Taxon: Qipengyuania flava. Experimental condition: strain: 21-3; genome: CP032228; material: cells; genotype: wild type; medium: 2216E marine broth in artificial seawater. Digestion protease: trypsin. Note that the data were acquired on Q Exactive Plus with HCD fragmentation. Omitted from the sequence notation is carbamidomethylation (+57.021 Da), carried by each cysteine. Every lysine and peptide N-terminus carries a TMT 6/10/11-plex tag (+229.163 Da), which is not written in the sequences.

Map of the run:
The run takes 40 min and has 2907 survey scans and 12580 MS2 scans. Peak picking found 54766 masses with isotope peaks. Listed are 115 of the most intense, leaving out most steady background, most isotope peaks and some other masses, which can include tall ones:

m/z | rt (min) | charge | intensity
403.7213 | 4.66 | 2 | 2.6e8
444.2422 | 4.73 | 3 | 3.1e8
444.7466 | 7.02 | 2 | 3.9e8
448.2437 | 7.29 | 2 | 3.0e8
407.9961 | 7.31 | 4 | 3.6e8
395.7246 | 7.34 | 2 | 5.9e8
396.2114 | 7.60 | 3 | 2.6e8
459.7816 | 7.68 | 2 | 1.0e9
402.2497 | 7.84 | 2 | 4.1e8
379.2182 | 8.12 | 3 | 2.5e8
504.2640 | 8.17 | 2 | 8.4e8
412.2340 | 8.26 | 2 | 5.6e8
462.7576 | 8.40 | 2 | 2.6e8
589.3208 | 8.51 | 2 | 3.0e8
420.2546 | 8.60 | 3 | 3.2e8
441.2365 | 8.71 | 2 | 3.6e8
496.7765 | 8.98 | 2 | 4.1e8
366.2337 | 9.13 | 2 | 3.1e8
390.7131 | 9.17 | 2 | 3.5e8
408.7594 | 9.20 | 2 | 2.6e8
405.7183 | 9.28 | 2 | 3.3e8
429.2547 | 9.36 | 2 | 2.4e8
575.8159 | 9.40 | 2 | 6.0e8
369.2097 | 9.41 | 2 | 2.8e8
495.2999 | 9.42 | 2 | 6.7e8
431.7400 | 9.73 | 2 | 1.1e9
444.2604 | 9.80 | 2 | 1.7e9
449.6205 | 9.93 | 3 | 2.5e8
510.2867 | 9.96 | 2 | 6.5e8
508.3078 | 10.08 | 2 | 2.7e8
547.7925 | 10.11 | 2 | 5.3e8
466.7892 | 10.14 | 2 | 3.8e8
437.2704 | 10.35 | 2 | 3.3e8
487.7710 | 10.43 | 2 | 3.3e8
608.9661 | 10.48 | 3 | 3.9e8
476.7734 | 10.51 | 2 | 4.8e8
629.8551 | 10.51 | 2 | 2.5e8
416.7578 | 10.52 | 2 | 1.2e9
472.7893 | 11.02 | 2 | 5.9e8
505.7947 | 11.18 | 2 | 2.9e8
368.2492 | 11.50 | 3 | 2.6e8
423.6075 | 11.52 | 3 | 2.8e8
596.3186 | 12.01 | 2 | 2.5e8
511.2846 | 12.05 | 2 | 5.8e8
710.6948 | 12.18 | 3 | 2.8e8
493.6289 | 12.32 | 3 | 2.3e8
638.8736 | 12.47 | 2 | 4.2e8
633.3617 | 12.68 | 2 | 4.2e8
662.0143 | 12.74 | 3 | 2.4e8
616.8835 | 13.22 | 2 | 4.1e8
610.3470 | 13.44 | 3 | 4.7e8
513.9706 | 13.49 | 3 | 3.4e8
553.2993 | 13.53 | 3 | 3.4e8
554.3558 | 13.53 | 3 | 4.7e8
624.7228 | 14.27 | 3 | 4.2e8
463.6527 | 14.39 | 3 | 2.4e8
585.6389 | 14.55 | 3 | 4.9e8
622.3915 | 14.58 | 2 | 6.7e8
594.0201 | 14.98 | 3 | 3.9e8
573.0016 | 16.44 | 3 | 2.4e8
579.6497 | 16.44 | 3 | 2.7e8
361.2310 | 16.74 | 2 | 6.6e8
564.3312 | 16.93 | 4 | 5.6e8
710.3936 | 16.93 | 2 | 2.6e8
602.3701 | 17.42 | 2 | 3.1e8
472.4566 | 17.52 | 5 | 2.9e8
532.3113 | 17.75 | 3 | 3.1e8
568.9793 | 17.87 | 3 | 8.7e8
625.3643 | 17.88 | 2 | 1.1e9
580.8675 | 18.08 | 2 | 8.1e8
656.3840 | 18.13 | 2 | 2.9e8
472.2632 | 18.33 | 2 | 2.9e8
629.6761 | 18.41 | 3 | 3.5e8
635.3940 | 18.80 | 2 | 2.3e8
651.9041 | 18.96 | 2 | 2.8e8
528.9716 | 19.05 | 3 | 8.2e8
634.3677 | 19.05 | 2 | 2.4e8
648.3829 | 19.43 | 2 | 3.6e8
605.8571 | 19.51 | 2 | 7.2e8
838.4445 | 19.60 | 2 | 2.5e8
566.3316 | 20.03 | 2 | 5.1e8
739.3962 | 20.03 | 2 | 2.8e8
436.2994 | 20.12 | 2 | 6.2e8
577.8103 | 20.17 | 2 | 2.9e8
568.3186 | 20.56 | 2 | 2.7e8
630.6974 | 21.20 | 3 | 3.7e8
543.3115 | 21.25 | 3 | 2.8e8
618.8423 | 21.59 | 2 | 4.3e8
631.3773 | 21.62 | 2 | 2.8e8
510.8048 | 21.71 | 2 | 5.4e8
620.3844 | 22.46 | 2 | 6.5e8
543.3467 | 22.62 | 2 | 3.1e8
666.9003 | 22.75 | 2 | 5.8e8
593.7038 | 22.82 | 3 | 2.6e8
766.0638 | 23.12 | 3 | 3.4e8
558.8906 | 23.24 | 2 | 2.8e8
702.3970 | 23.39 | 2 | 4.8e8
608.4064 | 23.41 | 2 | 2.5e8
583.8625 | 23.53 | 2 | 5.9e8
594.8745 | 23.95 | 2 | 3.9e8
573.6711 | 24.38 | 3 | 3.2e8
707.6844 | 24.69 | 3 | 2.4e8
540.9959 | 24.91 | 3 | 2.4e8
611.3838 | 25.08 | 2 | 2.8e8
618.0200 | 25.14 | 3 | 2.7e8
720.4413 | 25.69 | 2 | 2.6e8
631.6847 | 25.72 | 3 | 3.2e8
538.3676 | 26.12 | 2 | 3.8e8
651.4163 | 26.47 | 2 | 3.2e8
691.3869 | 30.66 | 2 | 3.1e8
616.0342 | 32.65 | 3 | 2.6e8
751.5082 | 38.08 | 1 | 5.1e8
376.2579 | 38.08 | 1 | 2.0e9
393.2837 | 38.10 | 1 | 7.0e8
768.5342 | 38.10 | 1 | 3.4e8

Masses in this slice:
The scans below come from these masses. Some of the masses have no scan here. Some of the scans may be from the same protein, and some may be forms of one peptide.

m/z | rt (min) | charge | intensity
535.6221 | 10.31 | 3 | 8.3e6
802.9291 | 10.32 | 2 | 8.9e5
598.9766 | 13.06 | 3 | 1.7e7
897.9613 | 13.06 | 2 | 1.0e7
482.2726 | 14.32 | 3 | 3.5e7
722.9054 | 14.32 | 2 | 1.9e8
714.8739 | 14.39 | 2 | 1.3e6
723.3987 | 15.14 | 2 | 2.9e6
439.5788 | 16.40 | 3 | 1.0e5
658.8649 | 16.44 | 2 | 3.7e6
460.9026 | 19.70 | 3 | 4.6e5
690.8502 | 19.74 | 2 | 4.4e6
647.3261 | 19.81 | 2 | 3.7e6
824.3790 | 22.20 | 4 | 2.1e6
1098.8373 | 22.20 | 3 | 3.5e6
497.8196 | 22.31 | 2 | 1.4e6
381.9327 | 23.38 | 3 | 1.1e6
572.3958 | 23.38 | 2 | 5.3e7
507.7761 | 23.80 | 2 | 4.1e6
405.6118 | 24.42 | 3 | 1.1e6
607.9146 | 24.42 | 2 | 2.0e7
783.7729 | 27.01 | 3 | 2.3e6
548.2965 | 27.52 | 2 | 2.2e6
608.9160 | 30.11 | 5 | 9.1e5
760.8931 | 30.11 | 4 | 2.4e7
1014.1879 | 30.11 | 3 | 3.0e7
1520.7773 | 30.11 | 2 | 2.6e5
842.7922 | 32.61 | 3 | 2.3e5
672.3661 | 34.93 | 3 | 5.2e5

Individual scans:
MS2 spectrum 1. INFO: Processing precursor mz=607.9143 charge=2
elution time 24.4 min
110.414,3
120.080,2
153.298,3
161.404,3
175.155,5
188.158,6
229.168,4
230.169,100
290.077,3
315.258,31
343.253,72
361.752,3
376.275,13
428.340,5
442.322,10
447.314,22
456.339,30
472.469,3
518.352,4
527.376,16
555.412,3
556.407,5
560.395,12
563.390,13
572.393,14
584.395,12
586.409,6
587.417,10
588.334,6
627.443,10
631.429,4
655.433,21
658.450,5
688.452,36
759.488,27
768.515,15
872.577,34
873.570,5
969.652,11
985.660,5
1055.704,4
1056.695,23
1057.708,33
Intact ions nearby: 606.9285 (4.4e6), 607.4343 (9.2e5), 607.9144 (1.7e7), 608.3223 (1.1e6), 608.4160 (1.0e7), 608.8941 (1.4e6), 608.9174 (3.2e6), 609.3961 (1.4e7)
Proposed peptide: LLAGALKA
Est. probability: 0.99
Interpreted peaks:
| m/z | ion |
|---|---|
| 230.169 | tag ion |
| 315.258 | a1+ |
| 343.253 | b1+ |
| 428.340 | a2+ |
| 447.314 | y2+ |
| 456.339 | b2+ |
| 527.376 | b3+ |
| 560.395 | y3+ |
| 563.390 | b7++ |
| 584.395 | b4+ |
| 631.429 | y4+ |
| 655.433 | b5+ |
| 688.452 | y5+ |
| 759.488 | y6+ |
| 768.515 | b6+ |
| 872.577 | y7+ |

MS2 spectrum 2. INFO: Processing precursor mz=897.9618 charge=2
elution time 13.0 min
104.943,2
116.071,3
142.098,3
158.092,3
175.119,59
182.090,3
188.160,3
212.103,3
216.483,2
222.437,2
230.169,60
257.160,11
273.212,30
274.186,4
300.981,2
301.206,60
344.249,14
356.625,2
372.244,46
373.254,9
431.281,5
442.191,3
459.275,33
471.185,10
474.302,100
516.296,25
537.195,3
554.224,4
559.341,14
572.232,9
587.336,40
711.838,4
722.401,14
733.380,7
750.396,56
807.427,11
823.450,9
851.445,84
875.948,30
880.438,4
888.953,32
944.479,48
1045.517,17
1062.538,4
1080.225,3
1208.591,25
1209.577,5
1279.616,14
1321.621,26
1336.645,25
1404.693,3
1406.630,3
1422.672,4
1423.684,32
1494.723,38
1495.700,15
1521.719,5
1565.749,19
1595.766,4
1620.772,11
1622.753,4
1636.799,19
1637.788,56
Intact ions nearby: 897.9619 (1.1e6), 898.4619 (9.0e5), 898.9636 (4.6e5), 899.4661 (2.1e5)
Proposed peptide: AASGAYTPNSGDTVVR
Est. probability: 0.99
Interpreted peaks:
| m/z | ion |
|---|---|
| 158.092 | y1-NH3+ |
| 175.119 | y1+ |
| 212.103 | internal PN |
| 230.169 | tag ion |
| 257.160 | y2-NH3+ |
| 273.212 | a1+ |
| 274.186 | y2+ |
| 301.206 | b1+ |
| 344.249 | a2+ |
| 372.244 | b2+ |
| 373.254 | y3+ |
| 431.281 | a3+ |
| 459.275 | b3+ |
| 471.185 | internal PNSGD |
| 474.302 | y4+ |
| 516.296 | b4+ |
| 559.341 | a5+ |
| 572.232 | internal PNSGDT |
| 587.336 | b5+ |
| 722.401 | a6+ |
| 733.380 | y7+ |
| 750.396 | b6+ |
| 823.450 | a7+ |
| 851.445 | b7+ |
| 888.953 | prec-H2O++ |
| 944.479 | y9+ |
| 1045.517 | y10+ |
| 1062.538 | b9+ |
| 1208.591 | y11+ |
| 1279.616 | y12+ |
| 1321.621 | b12+ |
| 1336.645 | y13+ |
| 1422.672 | b13+ |
| 1423.684 | y14+ |
| 1494.723 | y15+ |
| 1521.719 | b14+ |

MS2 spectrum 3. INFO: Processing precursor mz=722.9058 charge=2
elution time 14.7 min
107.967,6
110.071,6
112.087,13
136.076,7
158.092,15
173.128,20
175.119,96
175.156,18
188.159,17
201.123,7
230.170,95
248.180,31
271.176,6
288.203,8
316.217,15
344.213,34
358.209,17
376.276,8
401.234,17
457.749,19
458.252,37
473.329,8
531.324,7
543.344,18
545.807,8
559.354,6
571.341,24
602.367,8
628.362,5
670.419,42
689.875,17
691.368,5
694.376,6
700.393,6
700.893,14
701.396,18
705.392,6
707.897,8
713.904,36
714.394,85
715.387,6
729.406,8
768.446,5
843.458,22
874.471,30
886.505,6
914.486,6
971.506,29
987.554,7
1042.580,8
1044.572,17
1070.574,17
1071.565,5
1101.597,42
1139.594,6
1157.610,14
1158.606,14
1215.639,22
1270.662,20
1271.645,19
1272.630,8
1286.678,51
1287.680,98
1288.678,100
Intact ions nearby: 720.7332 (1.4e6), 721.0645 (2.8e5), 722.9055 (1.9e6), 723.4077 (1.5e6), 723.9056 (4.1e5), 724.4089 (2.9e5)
Proposed peptide: NGGIGTNAGVSIR
Est. probability: 0.99
Interpreted peaks:
| m/z | ion |
|---|---|
| 112.087 | imm. R-NH3 |
| 158.092 | y1-NH3+ |
| 173.128 | internal SI-CO |
| 175.119 | y1+ |
| 201.123 | internal SI |
| 230.170 | tag ion |
| 271.176 | y2-NH3+ |
| 288.203 | y2+ |
| 316.217 | a1+ |
| 344.213 | b1+ |
| 358.209 | y3-NH3+ |
| 401.234 | b2+ |
| 458.252 | b3+ |
| 531.324 | y5+ |
| 543.344 | a4+ |
| 571.341 | b4+ |
| 602.367 | y6+ |
| 628.362 | b5+ |
| 713.904 | prec-H2O++ |
| 714.394 | prec-NH3++ |
| 729.406 | b6+ |
| 843.458 | b7+ |
| 874.471 | y9+ |
| 914.486 | b8+ |
| 971.506 | b9+ |
| 987.554 | y10+ |
| 1042.580 | a10+ |
| 1044.572 | y11+ |
| 1070.574 | b10+ |
| 1101.597 | y12+ |
| 1139.594 | b11-H2O+ |
| 1157.610 | b11+ |
| 1158.606 | b11+ 13C |

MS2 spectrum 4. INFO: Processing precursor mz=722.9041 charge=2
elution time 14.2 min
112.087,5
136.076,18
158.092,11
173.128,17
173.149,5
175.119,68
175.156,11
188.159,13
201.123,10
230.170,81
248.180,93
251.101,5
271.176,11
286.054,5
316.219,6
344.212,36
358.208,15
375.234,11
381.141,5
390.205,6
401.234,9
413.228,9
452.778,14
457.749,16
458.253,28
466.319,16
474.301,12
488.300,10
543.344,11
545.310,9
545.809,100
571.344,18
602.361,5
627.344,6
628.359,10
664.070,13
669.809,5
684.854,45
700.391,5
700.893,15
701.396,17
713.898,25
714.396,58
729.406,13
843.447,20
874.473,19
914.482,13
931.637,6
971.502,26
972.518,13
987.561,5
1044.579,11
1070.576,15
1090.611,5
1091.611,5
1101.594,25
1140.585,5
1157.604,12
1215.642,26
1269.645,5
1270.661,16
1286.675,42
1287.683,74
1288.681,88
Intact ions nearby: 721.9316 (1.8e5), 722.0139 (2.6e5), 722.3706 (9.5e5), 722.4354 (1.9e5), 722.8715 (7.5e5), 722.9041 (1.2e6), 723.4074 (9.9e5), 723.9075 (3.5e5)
The same precursor as scan 3. Shared peaks include scan 3's b10+, b11+, y1+, y6+, y9+, y10+, y11+ and y12+.
Proposed peptide: NGGIGTNAGVSIR
Est. probability: 0.99
Interpreted peaks:
| m/z | ion |
|---|---|
| 112.087 | imm. R-NH3 |
| 158.092 | y1-NH3+ |
| 175.119 | y1+ |
| 230.170 | tag ion |
| 271.176 | y2-NH3+ |
| 316.219 | a1+ |
| 344.212 | b1+ |
| 358.208 | y3-NH3+ |
| 375.234 | y3+ |
| 401.234 | b2+ |
| 458.253 | b3+ |
| 474.301 | y4+ |
| 543.344 | a4+ |
| 571.344 | b4+ |
| 602.361 | y6+ |
| 628.359 | b5+ |
| 713.898 | prec-H2O++ |
| 714.396 | prec-NH3++ |
| 729.406 | b6+ |
| 843.447 | b7+ |
| 874.473 | y9+ |
| 914.482 | b8+ |
| 971.502 | b9+ |
| 987.561 | y10+ |
| 1044.579 | y11+ |
| 1070.576 | b10+ |
| 1101.594 | y12+ |
| 1140.585 | b11-NH3+ |
| 1157.604 | b11+ |

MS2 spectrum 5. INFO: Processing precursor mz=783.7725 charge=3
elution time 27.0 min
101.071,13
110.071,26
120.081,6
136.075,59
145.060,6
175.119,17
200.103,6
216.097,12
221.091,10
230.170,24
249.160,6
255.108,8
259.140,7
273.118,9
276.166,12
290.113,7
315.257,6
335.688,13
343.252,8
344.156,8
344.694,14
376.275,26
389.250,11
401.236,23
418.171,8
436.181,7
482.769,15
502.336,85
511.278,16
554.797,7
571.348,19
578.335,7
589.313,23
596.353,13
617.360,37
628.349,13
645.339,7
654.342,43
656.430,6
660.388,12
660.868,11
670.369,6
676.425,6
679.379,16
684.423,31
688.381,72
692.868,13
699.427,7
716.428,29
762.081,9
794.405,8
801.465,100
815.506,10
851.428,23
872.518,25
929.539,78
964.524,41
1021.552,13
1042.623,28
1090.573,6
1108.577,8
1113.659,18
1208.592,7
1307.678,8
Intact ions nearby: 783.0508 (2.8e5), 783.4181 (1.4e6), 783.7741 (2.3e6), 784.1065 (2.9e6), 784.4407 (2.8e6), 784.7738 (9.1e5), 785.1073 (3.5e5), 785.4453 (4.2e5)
Proposed peptide: GSQSVLYGSQAIGGVVN(deam)LITR
Est. probability: 0.99
Interpreted peaks:
| m/z | ion |
|---|---|
| 101.071 | imm. Q |
| 136.075 | imm. Y |
| 145.060 | internal GS |
| 175.119 | y1+ |
| 200.103 | internal QA |
| 216.097 | internal SQ |
| 221.091 | internal YG |
| 230.170 | tag ion |
| 255.108 | internal GSQ-H2O |
| 259.140 | y2-NH3+ |
| 273.118 | internal GSQ |
| 276.166 | y2+ |
| 344.156 | internal GSQA |
| 389.250 | y3+ |
| 436.181 | internal YGSQ |
| 502.336 | y4+ |
| 589.313 | b4+ |
| 617.360 | y5+ |
| 660.388 | a5+ |
| 670.369 | b5-H2O+ |
| 688.381 | b5+ |
| 716.428 | y6+ |
| 801.465 | b6+ |
| 872.518 | y8+ |
| 929.539 | y9+ |
| 964.524 | b7+ |
| 1021.552 | b8+ |
| 1042.623 | y10+ |
| 1090.573 | b9-H2O+ |
| 1108.577 | b9+ |
| 1113.659 | y11+ |
| 1307.678 | b11+ |

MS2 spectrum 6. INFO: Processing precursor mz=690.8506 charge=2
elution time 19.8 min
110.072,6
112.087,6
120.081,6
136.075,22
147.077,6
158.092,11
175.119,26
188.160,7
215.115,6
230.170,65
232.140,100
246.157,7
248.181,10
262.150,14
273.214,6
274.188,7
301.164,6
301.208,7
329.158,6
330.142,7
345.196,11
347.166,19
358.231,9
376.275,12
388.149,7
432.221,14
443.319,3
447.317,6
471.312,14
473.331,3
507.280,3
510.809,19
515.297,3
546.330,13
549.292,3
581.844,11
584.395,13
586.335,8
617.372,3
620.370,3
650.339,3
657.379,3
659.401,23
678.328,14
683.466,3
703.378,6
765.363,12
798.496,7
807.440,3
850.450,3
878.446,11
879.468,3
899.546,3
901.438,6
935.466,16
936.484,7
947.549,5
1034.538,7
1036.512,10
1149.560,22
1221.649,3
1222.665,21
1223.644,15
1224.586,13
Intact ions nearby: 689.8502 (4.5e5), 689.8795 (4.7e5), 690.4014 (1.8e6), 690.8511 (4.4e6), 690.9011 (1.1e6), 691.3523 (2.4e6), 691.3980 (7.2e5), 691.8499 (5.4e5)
Proposed peptide: DGFESLGVN(deam)GR
Est. probability: 0.99
Interpreted peaks:
| m/z | ion |
|---|---|
| 112.087 | imm. R-NH3 |
| 120.081 | imm. F |
| 158.092 | y1-NH3+ |
| 175.119 | y1+ |
| 215.115 | y2-NH3+ |
| 230.170 | tag ion |
| 232.140 | y2+ |
| 329.158 | y3-H2O+ |
| 330.142 | y3-NH3+ |
| 345.196 | b1+ |
| 347.166 | y3+ |
| 549.292 | b3+ |
| 650.339 | a4+ |
| 678.328 | b4+ |
| 703.378 | y7+ |
| 765.363 | b5+ |
| 850.450 | a6+ |
| 878.446 | b6+ |
| 935.466 | b7+ |
| 1034.538 | b8+ |
| 1036.512 | y10+ |
| 1149.560 | b9+ |

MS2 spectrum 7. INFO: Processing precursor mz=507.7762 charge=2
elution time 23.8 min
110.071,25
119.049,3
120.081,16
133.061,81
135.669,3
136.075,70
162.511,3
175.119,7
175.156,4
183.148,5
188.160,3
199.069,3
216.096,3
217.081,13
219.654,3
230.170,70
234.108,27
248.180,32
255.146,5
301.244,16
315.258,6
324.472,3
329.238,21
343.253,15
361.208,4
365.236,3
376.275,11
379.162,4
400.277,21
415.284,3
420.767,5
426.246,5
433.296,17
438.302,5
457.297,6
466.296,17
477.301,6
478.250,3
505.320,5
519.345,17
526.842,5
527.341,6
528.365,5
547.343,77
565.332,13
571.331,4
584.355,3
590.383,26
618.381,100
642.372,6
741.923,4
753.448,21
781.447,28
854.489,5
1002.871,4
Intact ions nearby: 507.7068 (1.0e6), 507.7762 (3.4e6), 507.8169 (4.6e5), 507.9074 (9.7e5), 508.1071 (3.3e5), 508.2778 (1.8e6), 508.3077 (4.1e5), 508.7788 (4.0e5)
Proposed peptide: LGFAYTN
Est. probability: 0.98
Interpreted peaks:
| m/z | ion |
|---|---|
| 120.081 | imm. F |
| 133.061 | y1+ |
| 136.075 | imm. Y |
| 216.096 | y2-H2O+ |
| 217.081 | y2-NH3+ |
| 230.170 | tag ion |
| 234.108 | y2+ |
| 315.258 | a1+ |
| 343.253 | b1+ |
| 379.162 | y3-H2O+ |
| 400.277 | b2+ |
| 519.345 | a3+ |
| 547.343 | b3+ |
| 590.383 | a4+ |
| 618.381 | b4+ |
| 753.448 | a5+ |
| 781.447 | b5+ |

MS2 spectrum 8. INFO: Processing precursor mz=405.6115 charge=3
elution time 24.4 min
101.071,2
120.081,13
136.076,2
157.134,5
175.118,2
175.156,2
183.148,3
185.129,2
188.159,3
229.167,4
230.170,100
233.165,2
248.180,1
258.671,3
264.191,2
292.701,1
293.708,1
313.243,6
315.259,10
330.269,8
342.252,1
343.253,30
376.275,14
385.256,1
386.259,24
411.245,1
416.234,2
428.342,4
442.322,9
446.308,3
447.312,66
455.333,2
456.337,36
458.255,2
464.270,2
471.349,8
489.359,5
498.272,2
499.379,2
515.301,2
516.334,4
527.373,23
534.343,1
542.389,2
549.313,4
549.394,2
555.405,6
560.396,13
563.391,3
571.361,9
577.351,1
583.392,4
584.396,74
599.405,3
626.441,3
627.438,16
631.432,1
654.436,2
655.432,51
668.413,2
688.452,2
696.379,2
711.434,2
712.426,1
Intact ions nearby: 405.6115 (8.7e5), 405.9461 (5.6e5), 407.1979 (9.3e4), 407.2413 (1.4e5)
The same neutral mass as scan 1, at another charge and at about the same time. Shared peaks include scan 1's b3+, b4+, b5+, b7++, y2+, y3+, y4+ and y5+.
Proposed peptide: LLAGALKA
Est. probability: 0.99
Interpreted peaks:
| m/z | ion |
|---|---|
| 157.134 | internal LA-CO |
| 185.129 | internal LA |
| 230.170 | tag ion |
| 315.259 | a1+ |
| 343.253 | b1+ |
| 428.342 | a2+ |
| 447.312 | y2+ |
| 456.337 | b2+ |
| 471.349 | internal LK |
| 499.379 | a3+ |
| 527.373 | b3+ |
| 542.389 | y3-H2O+ |
| 560.396 | y3+ |
| 563.391 | b7++ |
| 584.396 | b4+ |
| 599.405 | internal GALK |
| 627.438 | a5+ |
| 631.432 | y4+ |
| 655.432 | b5+ |
| 688.452 | y5+ |

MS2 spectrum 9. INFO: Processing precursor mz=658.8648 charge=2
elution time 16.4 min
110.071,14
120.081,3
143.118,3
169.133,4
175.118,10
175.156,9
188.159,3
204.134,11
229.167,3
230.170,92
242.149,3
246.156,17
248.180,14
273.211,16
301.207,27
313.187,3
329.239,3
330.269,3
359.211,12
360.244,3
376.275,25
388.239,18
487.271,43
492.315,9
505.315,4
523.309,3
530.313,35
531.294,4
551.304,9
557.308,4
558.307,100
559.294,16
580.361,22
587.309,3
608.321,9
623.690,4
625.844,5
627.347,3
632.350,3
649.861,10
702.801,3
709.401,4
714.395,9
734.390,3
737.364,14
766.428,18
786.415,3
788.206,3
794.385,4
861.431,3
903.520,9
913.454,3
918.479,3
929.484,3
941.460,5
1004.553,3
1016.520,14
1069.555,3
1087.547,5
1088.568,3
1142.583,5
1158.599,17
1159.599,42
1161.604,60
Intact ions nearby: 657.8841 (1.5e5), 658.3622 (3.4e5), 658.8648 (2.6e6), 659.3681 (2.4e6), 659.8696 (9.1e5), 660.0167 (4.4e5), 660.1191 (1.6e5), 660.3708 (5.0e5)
Proposed peptide: ASYGEGFK
Est. probability: 0.99
Interpreted peaks:
| m/z | ion |
|---|---|
| 120.081 | imm. F |
| 230.170 | tag ion |
| 273.211 | a1+ |
| 301.207 | b1+ |
| 360.244 | a2+ |
| 376.275 | y1+ |
| 388.239 | b2+ |
| 523.309 | a3+ |
| 551.304 | b3+ |
| 580.361 | y3+ |
| 608.321 | b4+ |
| 649.861 | prec-H2O++ |
| 709.401 | y4+ |
| 737.364 | b5+ |
| 766.428 | y5+ |
| 794.385 | b6+ |
| 913.454 | a7+ |
| 929.484 | y6+ |
| 941.460 | b7+ |
| 1016.520 | y7+ |

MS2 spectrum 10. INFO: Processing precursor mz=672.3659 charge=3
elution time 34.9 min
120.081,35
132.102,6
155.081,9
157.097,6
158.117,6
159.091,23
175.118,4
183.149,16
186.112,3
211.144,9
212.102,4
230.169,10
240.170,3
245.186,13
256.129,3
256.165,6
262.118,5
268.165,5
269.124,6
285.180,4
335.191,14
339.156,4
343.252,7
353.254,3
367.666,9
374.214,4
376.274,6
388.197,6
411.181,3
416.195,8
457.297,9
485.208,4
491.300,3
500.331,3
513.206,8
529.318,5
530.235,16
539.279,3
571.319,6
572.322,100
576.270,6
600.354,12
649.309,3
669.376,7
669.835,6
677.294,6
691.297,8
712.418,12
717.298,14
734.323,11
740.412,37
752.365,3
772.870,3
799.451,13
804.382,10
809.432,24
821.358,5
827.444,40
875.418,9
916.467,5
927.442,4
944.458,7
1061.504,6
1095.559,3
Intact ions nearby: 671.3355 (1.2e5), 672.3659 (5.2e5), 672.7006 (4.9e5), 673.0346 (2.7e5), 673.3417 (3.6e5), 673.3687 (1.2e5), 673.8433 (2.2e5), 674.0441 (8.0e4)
Proposed peptide: LNDPASPGGGFNFGPLLL
Est. probability: 0.99
Interpreted peaks:
| m/z | ion |
|---|---|
| 120.081 | imm. F |
| 132.102 | y1+ |
| 155.081 | internal PG |
| 183.149 | internal PL-CO |
| 211.144 | internal PL |
| 212.102 | internal PGG |
| 230.169 | tag ion |
| 245.186 | y2+ |
| 256.129 | internal PAS |
| 262.118 | internal FN |
| 268.165 | internal GPL |
| 269.124 | internal PGGG |
| 343.252 | b1+ |
| 416.195 | internal NFGP |
| 457.297 | b2+ |
| 530.235 | internal PGGGFN |
| 572.322 | b3+ |
| 669.376 | b4+ |
| 712.418 | a5+ |
| 740.412 | b5+ |
| 799.451 | a6+ |
| 809.432 | b6-H2O+ |
| 827.444 | b6+ |
| 1095.559 | b10+ |

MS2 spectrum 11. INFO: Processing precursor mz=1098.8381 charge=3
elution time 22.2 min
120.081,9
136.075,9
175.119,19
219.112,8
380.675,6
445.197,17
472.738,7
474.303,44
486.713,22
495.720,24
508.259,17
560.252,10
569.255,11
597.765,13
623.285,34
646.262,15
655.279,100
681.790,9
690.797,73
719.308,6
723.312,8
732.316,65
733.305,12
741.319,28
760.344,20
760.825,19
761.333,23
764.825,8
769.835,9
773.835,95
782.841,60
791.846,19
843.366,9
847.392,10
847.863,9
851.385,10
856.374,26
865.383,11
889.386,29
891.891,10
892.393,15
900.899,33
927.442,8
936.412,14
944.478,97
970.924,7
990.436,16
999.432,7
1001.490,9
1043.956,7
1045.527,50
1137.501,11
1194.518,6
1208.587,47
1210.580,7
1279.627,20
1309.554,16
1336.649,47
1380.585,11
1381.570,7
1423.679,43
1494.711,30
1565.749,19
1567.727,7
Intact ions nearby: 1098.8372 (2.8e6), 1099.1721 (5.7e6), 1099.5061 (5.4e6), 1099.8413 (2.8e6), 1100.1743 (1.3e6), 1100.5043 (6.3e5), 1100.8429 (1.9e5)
Compared with scan 2, this peptide measures about 1499.58 Da heavier. The peaks in common include that scan's y4+, y9+, y10+, y11+, y12+, y13+, y14+ and y15+.
Proposed peptide: YDDHETFGDATTFAASGAYTPNSGDTVVR
Est. probability: 0.99
Interpreted peaks:
| m/z | ion |
|---|---|
| 120.081 | imm. F |
| 136.075 | imm. Y |
| 175.119 | y1+ |
| 219.112 | internal FA |
| 380.675 | b4++ |
| 445.197 | b5++ |
| 472.738 | y9++ |
| 474.303 | y4+ |
| 486.713 | b6-H2O++ |
| 495.720 | b6++ |
| 508.259 | b2+ |
| 560.252 | b7-H2O++ |
| 569.255 | b7++ |
| 597.765 | b8++ |
| 623.285 | b3+ |
| 655.279 | b9++ |
| 681.790 | b10-H2O++ |
| 690.797 | b10++ |
| 732.316 | b11-H2O++ |
| 741.319 | b11++ |
| 760.344 | b4+ |
| 782.841 | b12-H2O++ |
| 791.846 | b12++ |
| 856.374 | b13-H2O++ |
| 865.383 | b13++ |
| 889.386 | b5+ |
| 891.891 | b14-H2O++ |
| 892.393 | b14-H2O++ 13C |
| 900.899 | b14++ |
| 927.442 | y9-NH3+ |
| 936.412 | b15++ |
| 944.478 | y9+ |
| 970.924 | b16-H2O++ |
| 990.436 | b6+ |
| 999.432 | b17-H2O++ |
| 1043.956 | b18++ |
| 1045.527 | y10+ |
| 1137.501 | b7+ |
| 1194.518 | b8+ |
| 1208.587 | y11+ |
| 1279.627 | y12+ |
| 1309.554 | b9+ |
| 1336.649 | y13+ |
| 1380.585 | b10+ |
| 1423.679 | y14+ |
| 1494.711 | y15+ |
| 1565.749 | y16+ |

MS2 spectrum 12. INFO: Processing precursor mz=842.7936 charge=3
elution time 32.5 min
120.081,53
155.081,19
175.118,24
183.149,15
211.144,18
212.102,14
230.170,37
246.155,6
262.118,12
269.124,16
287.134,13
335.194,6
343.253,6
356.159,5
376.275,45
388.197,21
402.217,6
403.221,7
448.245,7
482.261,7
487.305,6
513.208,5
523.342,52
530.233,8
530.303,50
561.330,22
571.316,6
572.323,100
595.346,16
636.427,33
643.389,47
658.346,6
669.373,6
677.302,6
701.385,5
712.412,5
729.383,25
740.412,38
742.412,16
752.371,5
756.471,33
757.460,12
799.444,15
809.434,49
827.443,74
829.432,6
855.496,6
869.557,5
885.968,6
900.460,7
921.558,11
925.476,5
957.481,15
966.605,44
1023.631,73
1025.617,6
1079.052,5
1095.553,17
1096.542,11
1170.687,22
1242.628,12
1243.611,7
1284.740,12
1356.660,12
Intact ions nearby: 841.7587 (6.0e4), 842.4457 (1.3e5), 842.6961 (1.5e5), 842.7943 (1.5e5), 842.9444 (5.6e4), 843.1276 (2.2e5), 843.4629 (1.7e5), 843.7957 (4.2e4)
Relative to scan 10, this peptide measures about 511.28 Da heavier. Recurring here: scan 10's b1+, b3+, b4+, b5+, b6+ and b10+. Shifted by that mass: that scan's y1+ to 643.389 (y6+ here), y2+ to 756.471 (y7+ here).
Proposed peptide: LNDPASPGGGFNFGPLLLGNIAR
Est. probability: 0.99
Interpreted peaks:
| m/z | ion |
|---|---|
| 120.081 | imm. F |
| 155.081 | internal PG |
| 175.118 | y1+ |
| 183.149 | internal PL-CO |
| 211.144 | internal PL |
| 212.102 | internal PGG |
| 230.170 | tag ion |
| 246.155 | y2+ |
| 262.118 | internal FN |
| 269.124 | internal PGGG |
| 343.253 | b1+ |
| 530.233 | internal PGGGFN |
| 530.303 | y5+ |
| 572.323 | b3+ |
| 643.389 | y6+ |
| 669.373 | b4+ |
| 712.412 | a5+ |
| 740.412 | b5+ |
| 756.471 | y7+ |
| 799.444 | a6+ |
| 809.434 | b6-H2O+ |
| 827.443 | b6+ |
| 869.557 | y8+ |
| 966.605 | y9+ |
| 1023.631 | y10+ |
| 1095.553 | b10+ |
| 1170.687 | y11+ |
| 1242.628 | b11+ |
| 1284.740 | y12+ |
| 1356.660 | b12+ |

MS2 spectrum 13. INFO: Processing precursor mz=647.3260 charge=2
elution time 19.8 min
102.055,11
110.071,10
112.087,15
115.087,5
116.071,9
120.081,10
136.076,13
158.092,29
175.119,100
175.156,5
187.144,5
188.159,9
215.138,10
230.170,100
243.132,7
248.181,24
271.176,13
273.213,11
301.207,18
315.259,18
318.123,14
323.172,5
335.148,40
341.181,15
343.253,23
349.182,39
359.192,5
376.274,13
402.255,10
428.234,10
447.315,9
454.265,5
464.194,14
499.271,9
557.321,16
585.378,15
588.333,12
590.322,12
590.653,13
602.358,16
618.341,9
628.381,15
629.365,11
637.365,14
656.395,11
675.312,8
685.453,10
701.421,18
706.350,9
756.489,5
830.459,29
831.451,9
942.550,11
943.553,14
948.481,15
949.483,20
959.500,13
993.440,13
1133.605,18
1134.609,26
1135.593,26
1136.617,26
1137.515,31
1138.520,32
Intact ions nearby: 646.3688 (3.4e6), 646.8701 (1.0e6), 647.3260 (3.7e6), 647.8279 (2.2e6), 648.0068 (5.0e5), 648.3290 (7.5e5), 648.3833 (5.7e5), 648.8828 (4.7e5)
Proposed peptide: ATWLEECR
Est. probability: 0.99
Interpreted peaks:
| m/z | ion |
|---|---|
| 102.055 | imm. E |
| 112.087 | imm. R-NH3 |
| 158.092 | y1-NH3+ |
| 175.119 | y1+ |
| 230.170 | tag ion |
| 273.213 | a1+ |
| 301.207 | b1+ |
| 318.123 | y2-NH3+ |
| 335.148 | y2+ |
| 402.255 | b2+ |
| 464.194 | y3+ |
| 588.333 | b3+ |
| 701.421 | b4+ |
| 830.459 | b5+ |
| 959.500 | b6+ |
| 993.440 | y7+ |

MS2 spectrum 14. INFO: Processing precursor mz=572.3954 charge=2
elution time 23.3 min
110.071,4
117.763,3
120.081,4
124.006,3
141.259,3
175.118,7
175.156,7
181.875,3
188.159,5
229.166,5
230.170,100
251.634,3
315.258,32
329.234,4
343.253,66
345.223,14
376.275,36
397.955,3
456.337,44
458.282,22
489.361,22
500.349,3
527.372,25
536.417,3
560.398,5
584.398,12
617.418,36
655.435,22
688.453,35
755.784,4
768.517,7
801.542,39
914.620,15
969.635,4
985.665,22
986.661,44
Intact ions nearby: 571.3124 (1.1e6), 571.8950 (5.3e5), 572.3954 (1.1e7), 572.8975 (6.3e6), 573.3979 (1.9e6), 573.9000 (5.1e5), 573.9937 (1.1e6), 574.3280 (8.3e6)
Against scan 8, the neutral mass is about 71.04 Da lighter. Shared peaks include that scan's b1+, b2+, b3+, b4+ and b5+. Moved by the same mass: scan 8's y2+ to 376.275 (y1+ here), y3+ to 489.361 (y2+ here), y4+ to 560.398 (y3+ here), y5+ to 617.418 (y4+ here).
Proposed peptide: LLAGALK
Est. probability: 0.99
Interpreted peaks:
| m/z | ion |
|---|---|
| 230.170 | tag ion |
| 315.258 | a1+ |
| 343.253 | b1+ |
| 376.275 | y1+ |
| 456.337 | b2+ |
| 489.361 | y2+ |
| 527.372 | b3+ |
| 560.398 | y3+ |
| 584.398 | b4+ |
| 617.418 | y4+ |
| 655.435 | b5+ |
| 688.453 | y5+ |
| 768.517 | b6+ |
| 801.542 | y6+ |

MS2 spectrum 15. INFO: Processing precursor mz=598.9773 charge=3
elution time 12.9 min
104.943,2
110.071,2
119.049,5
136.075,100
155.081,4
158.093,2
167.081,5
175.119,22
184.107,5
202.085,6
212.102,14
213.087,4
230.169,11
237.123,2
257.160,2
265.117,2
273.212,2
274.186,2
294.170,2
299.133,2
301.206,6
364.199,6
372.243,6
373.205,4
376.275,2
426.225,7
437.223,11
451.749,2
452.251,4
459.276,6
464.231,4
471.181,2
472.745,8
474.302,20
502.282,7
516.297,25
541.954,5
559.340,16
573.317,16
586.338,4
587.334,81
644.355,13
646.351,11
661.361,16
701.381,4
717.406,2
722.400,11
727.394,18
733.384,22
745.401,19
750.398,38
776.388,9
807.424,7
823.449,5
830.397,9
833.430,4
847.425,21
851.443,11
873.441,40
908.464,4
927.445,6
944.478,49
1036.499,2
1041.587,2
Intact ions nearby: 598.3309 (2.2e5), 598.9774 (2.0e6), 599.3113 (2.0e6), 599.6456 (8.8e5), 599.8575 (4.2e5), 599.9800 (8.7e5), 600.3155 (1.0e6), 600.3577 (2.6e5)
Same neutral mass as scan 2, at another charge and at about the same time. The peaks in common include scan 2's b5+, b6+, b7+, y1+, y2+, y4+, y7+ and y9+.
Proposed peptide: AASGAYTPNSGDTVVR
Est. probability: 0.99
Interpreted peaks:
| m/z | ion |
|---|---|
| 136.075 | imm. Y |
| 158.093 | y1-NH3+ |
| 175.119 | y1+ |
| 184.107 | internal PN-CO |
| 212.102 | internal PN |
| 230.169 | tag ion |
| 237.123 | internal YT-CO |
| 257.160 | y2-NH3+ |
| 265.117 | internal YT |
| 273.212 | a1+ |
| 274.186 | y2+ |
| 299.133 | internal PNS |
| 301.206 | b1+ |
| 372.243 | b2+ |
| 459.276 | b3+ |
| 464.231 | y9-NH3++ |
| 471.181 | internal PNSGD |
| 472.745 | y9++ |
| 474.302 | y4+ |
| 516.297 | b4+ |
| 559.340 | a5+ |
| 587.334 | b5+ |
| 646.351 | y6+ |
| 722.400 | a6+ |
| 733.384 | y7+ |
| 750.398 | b6+ |
| 823.449 | a7+ |
| 830.397 | y8-NH3+ |
| 833.430 | b7-H2O+ |
| 847.425 | y8+ |
| 851.443 | b7+ |
| 927.445 | y9-NH3+ |
| 944.478 | y9+ |

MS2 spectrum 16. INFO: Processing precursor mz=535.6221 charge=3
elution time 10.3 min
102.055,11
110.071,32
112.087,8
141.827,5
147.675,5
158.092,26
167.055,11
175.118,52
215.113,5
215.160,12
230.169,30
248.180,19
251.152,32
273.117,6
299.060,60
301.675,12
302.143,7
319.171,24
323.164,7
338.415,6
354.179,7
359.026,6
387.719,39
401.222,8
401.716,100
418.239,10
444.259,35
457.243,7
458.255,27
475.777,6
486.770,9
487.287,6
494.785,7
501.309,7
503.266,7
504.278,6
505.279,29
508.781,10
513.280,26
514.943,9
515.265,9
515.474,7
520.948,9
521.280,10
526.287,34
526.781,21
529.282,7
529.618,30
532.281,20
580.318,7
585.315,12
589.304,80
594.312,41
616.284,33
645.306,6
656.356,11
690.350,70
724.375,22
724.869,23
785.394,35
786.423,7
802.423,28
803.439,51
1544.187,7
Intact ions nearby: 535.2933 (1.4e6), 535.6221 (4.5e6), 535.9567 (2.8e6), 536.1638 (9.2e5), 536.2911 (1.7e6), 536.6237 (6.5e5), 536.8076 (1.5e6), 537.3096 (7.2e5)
Proposed peptide: RDTAELTGNVSGR
Est. probability: 0.99
Interpreted peaks:
| m/z | ion |
|---|---|
| 102.055 | imm. E |
| 112.087 | imm. R-NH3 |
| 158.092 | y1-NH3+ |
| 175.118 | y1+ |
| 215.113 | y2-NH3+ |
| 230.169 | tag ion |
| 251.152 | b2++ |
| 273.117 | internal TGN |
| 301.675 | b3++ |
| 302.143 | y3-NH3+ |
| 319.171 | y3+ |
| 401.716 | b5++ |
| 418.239 | y4+ |
| 458.255 | b6++ |
| 508.781 | b7++ |
| 529.618 | prec-H2O+++ |
| 532.281 | y5+ |
| 585.315 | b3-NH3+ |
| 589.304 | y6+ |
| 594.312 | b9++ |
| 656.356 | b4-NH3+ |
| 690.350 | y7+ |
| 785.394 | b5-NH3+ |
| 802.423 | b5+ |
| 803.439 | y8+ |

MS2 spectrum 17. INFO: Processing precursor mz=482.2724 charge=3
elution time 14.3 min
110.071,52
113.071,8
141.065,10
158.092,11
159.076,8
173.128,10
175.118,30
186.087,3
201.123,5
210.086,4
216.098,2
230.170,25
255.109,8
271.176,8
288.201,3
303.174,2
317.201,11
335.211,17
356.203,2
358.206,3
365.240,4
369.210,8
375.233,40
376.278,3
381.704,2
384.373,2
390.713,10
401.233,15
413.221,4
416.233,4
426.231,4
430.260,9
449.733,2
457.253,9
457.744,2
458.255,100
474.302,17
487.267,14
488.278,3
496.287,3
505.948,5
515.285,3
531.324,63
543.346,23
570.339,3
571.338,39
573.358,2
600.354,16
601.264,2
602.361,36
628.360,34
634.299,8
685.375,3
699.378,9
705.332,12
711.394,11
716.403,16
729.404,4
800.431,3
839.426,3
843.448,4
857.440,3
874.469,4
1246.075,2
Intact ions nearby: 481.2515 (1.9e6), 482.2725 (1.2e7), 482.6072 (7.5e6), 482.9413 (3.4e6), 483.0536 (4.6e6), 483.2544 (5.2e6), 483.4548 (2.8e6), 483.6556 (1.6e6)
The same neutral mass as scan 3, in a different charge state and at about the same time. Shared peaks include that scan's b5+, b6+, b7+, y1+, y2+, y5+, y6+ and y9+.
Proposed peptide: NGGIGTNAGVSIR
Est. probability: 0.99
Interpreted peaks:
| m/z | ion |
|---|---|
| 141.065 | internal GT-H2O |
| 158.092 | y1-NH3+ |
| 159.076 | internal GT |
| 173.128 | internal SI-CO |
| 175.118 | y1+ |
| 186.087 | internal NA |
| 201.123 | internal SI |
| 216.098 | internal TN |
| 230.170 | tag ion |
| 271.176 | y2-NH3+ |
| 288.201 | y2+ |
| 358.206 | y3-NH3+ |
| 375.233 | y3+ |
| 401.233 | b2+ |
| 430.260 | a3+ |
| 458.255 | b3+ |
| 474.302 | y4+ |
| 531.324 | y5+ |
| 543.346 | a4+ |
| 571.338 | b4+ |
| 602.361 | y6+ |
| 628.360 | b5+ |
| 699.378 | y7-NH3+ |
| 711.394 | b6-H2O+ |
| 716.403 | y7+ |
| 729.404 | b6+ |
| 800.431 | y8-NH3+ |
| 843.448 | b7+ |
| 857.440 | y9-NH3+ |
| 874.469 | y9+ |

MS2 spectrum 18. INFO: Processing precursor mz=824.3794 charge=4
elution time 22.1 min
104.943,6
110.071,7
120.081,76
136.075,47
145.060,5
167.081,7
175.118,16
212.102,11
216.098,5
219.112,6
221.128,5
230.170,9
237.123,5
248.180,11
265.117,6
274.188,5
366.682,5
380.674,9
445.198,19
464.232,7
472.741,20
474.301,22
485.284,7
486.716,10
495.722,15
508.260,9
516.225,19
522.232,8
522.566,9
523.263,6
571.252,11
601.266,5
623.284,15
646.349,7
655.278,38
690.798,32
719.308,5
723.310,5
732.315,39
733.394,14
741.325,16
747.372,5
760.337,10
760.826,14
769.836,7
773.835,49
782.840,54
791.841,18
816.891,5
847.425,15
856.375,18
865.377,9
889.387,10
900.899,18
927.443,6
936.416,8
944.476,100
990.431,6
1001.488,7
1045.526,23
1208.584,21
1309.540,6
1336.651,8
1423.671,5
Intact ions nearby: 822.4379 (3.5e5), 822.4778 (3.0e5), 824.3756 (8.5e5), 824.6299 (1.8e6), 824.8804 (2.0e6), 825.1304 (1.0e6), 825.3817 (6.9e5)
The same neutral mass as scan 11, in a different charge state and at about the same time. Shared peaks include that scan's y1+, y4+, y9+, y9++, y10+, y11+, y13+ and y14+.
Proposed peptide: YDDHETFGDATTFAASGAYTPNSGDTVVR
Est. probability: 0.99
Interpreted peaks:
| m/z | ion |
|---|---|
| 110.071 | imm. H |
| 120.081 | imm. F |
| 136.075 | imm. Y |
| 145.060 | internal SG |
| 175.118 | y1+ |
| 212.102 | internal PN |
| 216.098 | internal ASG |
| 219.112 | internal FA |
| 230.170 | tag ion |
| 237.123 | internal YT-CO |
| 265.117 | internal YT |
| 274.188 | y2+ |
| 380.674 | b4++ |
| 445.198 | b5++ |
| 464.232 | y9-NH3++ |
| 472.741 | y9++ |
| 474.301 | y4+ |
| 486.716 | b6-H2O++ |
| 495.722 | b6++ |
| 508.260 | b2+ |
| 523.263 | y10++ |
| 623.284 | b3+ |
| 646.349 | y6+ |
| 655.278 | b9++ |
| 690.798 | b10++ |
| 732.315 | b11-H2O++ |
| 741.325 | b11++ |
| 760.337 | b4+ |
| 782.840 | b12-H2O++ |
| 791.841 | b12++ |
| 847.425 | y8+ |
| 856.375 | b13-H2O++ |
| 865.377 | b13++ |
| 889.387 | b5+ |
| 900.899 | b14++ |
| 927.443 | y9-NH3+ |
| 936.416 | b15++ |
| 944.476 | y9+ |
| 990.431 | b6+ |
| 1045.526 | y10+ |
| 1208.584 | y11+ |
| 1309.540 | b9+ |
| 1336.651 | y13+ |
| 1423.671 | y14+ |

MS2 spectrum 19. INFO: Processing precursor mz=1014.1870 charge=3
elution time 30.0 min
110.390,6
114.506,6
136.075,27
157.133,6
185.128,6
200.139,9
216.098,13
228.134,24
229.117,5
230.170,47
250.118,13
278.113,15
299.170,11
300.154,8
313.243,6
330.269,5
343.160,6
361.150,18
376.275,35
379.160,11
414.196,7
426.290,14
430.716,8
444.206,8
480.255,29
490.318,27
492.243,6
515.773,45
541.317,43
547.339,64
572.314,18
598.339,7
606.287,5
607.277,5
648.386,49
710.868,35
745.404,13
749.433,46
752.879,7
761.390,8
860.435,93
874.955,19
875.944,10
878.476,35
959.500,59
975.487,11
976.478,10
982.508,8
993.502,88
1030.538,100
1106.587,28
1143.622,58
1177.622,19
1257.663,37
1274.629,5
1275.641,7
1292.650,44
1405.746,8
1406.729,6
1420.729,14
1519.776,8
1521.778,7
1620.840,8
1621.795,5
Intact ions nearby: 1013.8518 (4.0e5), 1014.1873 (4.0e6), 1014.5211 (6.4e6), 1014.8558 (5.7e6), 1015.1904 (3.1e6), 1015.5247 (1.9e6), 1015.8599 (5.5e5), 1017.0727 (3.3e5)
Proposed peptide: PVDGFDVALNYTNIDAIDETTGNK
Est. probability: 0.99
Interpreted peaks:
| m/z | ion |
|---|---|
| 136.075 | imm. Y |
| 157.133 | internal AL-CO |
| 185.128 | internal AL |
| 200.139 | internal LN-CO |
| 216.098 | internal TN |
| 228.134 | internal LN |
| 229.117 | internal ID |
| 230.170 | tag ion |
| 250.118 | internal NY-CO |
| 278.113 | internal NY |
| 299.170 | internal ALN |
| 300.154 | internal IDA |
| 343.160 | internal NID |
| 361.150 | internal NYT-H2O |
| 376.275 | y1+ |
| 379.160 | internal NYT |
| 414.196 | internal NIDA |
| 426.290 | b2+ |
| 444.206 | internal TNID |
| 490.318 | y2+ |
| 492.243 | internal LNYT |
| 541.317 | b3+ |
| 547.339 | y3+ |
| 598.339 | b4+ |
| 648.386 | y4+ |
| 745.404 | b5+ |
| 749.433 | y5+ |
| 860.435 | b6+ |
| 878.476 | y6+ |
| 959.500 | b7+ |
| 975.487 | y7-H2O+ |
| 976.478 | y7-NH3+ |
| 993.502 | y7+ |
| 1030.538 | b8+ |
| 1106.587 | y8+ |
| 1143.622 | b9+ |
| 1177.622 | y9+ |
| 1257.663 | b10+ |
| 1274.629 | y10-H2O+ |
| 1275.641 | y10-H2O+ 13C |
| 1292.650 | y10+ |
| 1405.746 | y11+ |
| 1420.729 | b11+ |
| 1519.776 | y12+ |
| 1521.778 | b12+ |

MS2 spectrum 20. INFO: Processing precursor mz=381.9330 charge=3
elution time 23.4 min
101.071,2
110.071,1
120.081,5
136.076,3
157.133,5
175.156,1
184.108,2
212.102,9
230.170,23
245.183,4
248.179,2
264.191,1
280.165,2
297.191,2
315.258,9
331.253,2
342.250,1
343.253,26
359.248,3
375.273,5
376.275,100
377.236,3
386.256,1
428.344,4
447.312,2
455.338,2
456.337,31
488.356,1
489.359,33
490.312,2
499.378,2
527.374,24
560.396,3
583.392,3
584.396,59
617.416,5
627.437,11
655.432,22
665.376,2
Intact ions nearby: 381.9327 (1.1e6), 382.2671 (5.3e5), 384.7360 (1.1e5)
Same neutral mass as scan 14, at another charge and at about the same time. The peaks in common include that scan's b2+, b3+, b4+, b5+, y1+, y2+, y3+ and y4+.
Proposed peptide: LLAGALK
Est. probability: 0.99
Interpreted peaks:
| m/z | ion |
|---|---|
| 230.170 | tag ion |
| 245.183 | y2++ |
| 315.258 | a1+ |
| 343.253 | b1+ |
| 359.248 | y1-NH3+ |
| 376.275 | y1+ |
| 428.344 | a2+ |
| 456.337 | b2+ |
| 489.359 | y2+ |
| 499.378 | a3+ |
| 527.374 | b3+ |
| 560.396 | y3+ |
| 584.396 | b4+ |
| 617.416 | y4+ |
| 627.437 | a5+ |
| 655.432 | b5+ |

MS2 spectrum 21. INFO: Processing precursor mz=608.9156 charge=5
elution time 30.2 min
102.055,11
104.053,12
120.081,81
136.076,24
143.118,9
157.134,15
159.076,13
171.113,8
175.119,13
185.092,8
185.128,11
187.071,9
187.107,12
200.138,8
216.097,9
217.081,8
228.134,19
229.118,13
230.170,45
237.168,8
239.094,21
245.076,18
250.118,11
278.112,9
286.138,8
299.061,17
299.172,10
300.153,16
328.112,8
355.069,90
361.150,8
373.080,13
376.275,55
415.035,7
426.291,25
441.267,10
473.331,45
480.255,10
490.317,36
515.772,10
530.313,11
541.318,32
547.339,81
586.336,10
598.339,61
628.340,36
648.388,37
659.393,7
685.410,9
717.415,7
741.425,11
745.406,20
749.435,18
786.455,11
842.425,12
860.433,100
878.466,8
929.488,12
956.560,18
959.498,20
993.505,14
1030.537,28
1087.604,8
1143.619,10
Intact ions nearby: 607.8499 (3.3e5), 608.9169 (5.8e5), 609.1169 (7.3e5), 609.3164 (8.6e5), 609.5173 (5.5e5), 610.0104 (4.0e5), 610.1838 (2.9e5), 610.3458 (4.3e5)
Same neutral mass as scan 19, at another charge and at about the same time. Shared peaks include scan 19's b8+, b9+, y1+, y2+, y3+, y4+, y5+ and y7+.
Proposed peptide: PVDGFDVALNYTNIDAIDETTGNK
Est. probability: 0.99
Interpreted peaks:
| m/z | ion |
|---|---|
| 102.055 | imm. E |
| 120.081 | imm. F |
| 136.076 | imm. Y |
| 143.118 | internal VA-CO |
| 157.134 | internal AL-CO |
| 159.076 | internal TG |
| 171.113 | internal VA |
| 185.128 | internal AL |
| 187.071 | internal DA |
| 200.138 | internal LN-CO |
| 216.097 | internal TN |
| 217.081 | internal DE-CO |
| 228.134 | internal LN |
| 229.118 | internal ID |
| 230.170 | tag ion |
| 245.076 | internal DE |
| 250.118 | internal NY-CO |
| 278.112 | internal NY |
| 286.138 | internal DVA |
| 299.172 | internal ALN |
| 300.153 | internal IDA |
| 376.275 | y1+ |
| 426.291 | b2+ |
| 490.317 | y2+ |
| 530.313 | y3-NH3+ |
| 541.318 | b3+ |
| 547.339 | y3+ |
| 598.339 | b4+ |
| 648.388 | y4+ |
| 717.415 | a5+ |
| 745.406 | b5+ |
| 749.435 | y5+ |
| 842.425 | b6-H2O+ |
| 860.433 | b6+ |
| 959.498 | b7+ |
| 993.505 | y7+ |
| 1030.537 | b8+ |
| 1143.619 | b9+ |

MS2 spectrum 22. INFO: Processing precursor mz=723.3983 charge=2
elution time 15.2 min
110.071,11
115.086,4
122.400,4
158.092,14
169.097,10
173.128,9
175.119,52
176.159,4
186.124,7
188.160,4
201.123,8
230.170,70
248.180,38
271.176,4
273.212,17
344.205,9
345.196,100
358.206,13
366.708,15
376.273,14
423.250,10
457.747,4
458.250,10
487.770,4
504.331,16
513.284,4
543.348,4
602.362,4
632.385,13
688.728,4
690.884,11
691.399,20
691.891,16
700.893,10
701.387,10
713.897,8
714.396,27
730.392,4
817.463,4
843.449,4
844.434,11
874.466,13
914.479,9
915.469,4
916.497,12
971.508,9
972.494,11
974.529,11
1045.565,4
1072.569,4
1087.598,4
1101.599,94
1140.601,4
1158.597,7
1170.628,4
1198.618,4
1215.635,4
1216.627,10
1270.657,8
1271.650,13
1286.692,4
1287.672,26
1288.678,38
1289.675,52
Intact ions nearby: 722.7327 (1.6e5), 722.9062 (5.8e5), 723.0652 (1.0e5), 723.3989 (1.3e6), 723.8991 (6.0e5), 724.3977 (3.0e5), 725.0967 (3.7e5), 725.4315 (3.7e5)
Compared with scan 3, the neutral mass is about 0.98 Da heavier. The peaks in common include scan 3's y1+, y6+, y9+ and y12+. Moved by the same mass: that scan's b1+ to 345.196, b6+ to 730.392, b7+ to 844.434, b8+ to 915.469, b9+ to 972.494.
Proposed peptide: N(deam)GGIGTNAGVSIR
Est. probability: 0.99
Interpreted peaks:
| m/z | ion |
|---|---|
| 158.092 | y1-NH3+ |
| 175.119 | y1+ |
| 230.170 | tag ion |
| 271.176 | y2-NH3+ |
| 345.196 | b1+ |
| 358.206 | y3-NH3+ |
| 602.362 | y6+ |
| 714.396 | prec-H2O++ |
| 730.392 | b6+ |
| 844.434 | b7+ |
| 874.466 | y9+ |
| 915.469 | b8+ |
| 972.494 | b9+ |
| 1101.599 | y12+ |
| 1158.597 | b11+ |

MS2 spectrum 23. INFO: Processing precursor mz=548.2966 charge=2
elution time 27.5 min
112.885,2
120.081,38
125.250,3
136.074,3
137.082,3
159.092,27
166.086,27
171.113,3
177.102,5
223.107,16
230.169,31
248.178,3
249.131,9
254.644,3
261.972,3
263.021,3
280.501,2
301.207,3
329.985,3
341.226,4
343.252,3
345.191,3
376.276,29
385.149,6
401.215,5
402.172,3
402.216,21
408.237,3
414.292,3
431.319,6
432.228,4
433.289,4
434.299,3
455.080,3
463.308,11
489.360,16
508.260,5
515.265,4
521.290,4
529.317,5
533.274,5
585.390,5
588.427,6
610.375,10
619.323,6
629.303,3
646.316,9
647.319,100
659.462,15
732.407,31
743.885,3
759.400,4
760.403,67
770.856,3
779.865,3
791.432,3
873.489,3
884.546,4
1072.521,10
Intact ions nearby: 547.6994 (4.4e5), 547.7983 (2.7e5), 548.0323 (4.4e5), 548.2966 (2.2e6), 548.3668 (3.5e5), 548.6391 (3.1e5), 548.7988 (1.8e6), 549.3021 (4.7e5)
Proposed peptide: DSTNLIGF
Est. probability: 0.99
Interpreted peaks:
| m/z | ion |
|---|---|
| 120.081 | imm. F |
| 166.086 | y1+ |
| 171.113 | internal IG |
| 223.107 | y2+ |
| 230.169 | tag ion |
| 432.228 | b2+ |
| 515.265 | b3-H2O+ |
| 533.274 | b3+ |
| 619.323 | a4+ |
| 629.303 | b4-H2O+ |
| 647.319 | b4+ |
| 732.407 | a5+ |
| 760.403 | b5+ |
| 873.489 | b6+ |

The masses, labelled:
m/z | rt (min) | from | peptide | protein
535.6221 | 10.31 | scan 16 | RDTAELTGNVSGR | TonB-dependent receptor (A0A5P6N7C1)
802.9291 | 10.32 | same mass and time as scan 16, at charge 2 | RDTAELTGNVSGR | TonB-dependent receptor (A0A5P6N7C1)
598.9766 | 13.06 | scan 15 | AASGAYTPNSGDTVVR | TonB-dependent receptor (A0A5P6N7C1)
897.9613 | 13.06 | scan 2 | AASGAYTPNSGDTVVR | TonB-dependent receptor (A0A5P6N7C1)
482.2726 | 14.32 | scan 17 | NGGIGTNAGVSIR | TonB-dependent receptor (A0A5P6N7C1)
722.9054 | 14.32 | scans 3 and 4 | NGGIGTNAGVSIR | TonB-dependent receptor (A0A5P6N7C1)
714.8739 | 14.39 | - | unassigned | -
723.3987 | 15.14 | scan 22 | N(deam)GGIGTNAGVSIR | TonB-dependent receptor (A0A5P6N7C1)
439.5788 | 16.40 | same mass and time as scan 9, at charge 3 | ASYGEGFK | TonB-dependent receptor (A0A5P6N7C1)
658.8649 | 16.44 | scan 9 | ASYGEGFK | TonB-dependent receptor (A0A5P6N7C1)
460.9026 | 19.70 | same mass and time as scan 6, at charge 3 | DGFESLGVN(deam)GR | TonB-dependent receptor (A0A5P6N7C1)
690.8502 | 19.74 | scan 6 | DGFESLGVN(deam)GR | TonB-dependent receptor (A0A5P6N7C1)
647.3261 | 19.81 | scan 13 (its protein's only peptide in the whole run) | ATWLEECR | 17 kDa surface antigen (A0A3T1CEX4) (rests on one peptide)
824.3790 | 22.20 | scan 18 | YDDHETFGDATTFAASGAYTPNSGDTVVR | TonB-dependent receptor (A0A5P6N7C1)
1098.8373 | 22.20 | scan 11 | YDDHETFGDATTFAASGAYTPNSGDTVVR | TonB-dependent receptor (A0A5P6N7C1)
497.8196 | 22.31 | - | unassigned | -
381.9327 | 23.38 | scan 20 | LLAGALK | suhB
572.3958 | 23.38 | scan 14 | LLAGALK | suhB
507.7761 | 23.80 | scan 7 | LGFAYTN | TonB-dependent receptor (A0A5P6N7C1)
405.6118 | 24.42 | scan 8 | LLAGALKA | suhB
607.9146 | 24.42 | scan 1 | LLAGALKA | suhB
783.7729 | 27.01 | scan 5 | GSQSVLYGSQAIGGVVN(deam)LITR | TonB-dependent receptor (A0A5P6N7C1)
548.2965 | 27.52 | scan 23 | DSTNLIGF | TonB-dependent receptor (A0A5P6N7C1)
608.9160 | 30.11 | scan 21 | PVDGFDVALNYTNIDAIDETTGNK | TonB-dependent receptor (A0A5P6N7C1)
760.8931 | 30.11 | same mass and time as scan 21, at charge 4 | PVDGFDVALNYTNIDAIDETTGNK | TonB-dependent receptor (A0A5P6N7C1)
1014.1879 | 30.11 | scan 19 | PVDGFDVALNYTNIDAIDETTGNK | TonB-dependent receptor (A0A5P6N7C1)
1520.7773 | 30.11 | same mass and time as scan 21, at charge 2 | PVDGFDVALNYTNIDAIDETTGNK | TonB-dependent receptor (A0A5P6N7C1)
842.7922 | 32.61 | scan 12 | LNDPASPGGGFNFGPLLLGNIAR | TonB-dependent receptor (A0A5P6N7C1)
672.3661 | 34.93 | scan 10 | LNDPASPGGGFNFGPLLL | TonB-dependent receptor (A0A5P6N7C1)

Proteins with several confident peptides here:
- Scans 1, 8, 14 and 20: 2 peptides of Inositol-1-monophosphatase (suhB, A0A222EVK8, Qipengyuania flava). These scans cover residues 266-273 of its 273 residues.
- Scans 2, 3, 4, 5, 6, 7, 9, 10, 11, 12, 15, 16, 17, 18, 19, 21, 22 and 23: 12 peptides of TonB-dependent receptor (D0Y83_00290, A0A5P6N7C1, Qipengyuania flava). These scans cover residues 88-100, 116-138, 144-164, 181-193, 224-234, 299-305, 388-424, 471-478 and 508-531 of its 627 residues.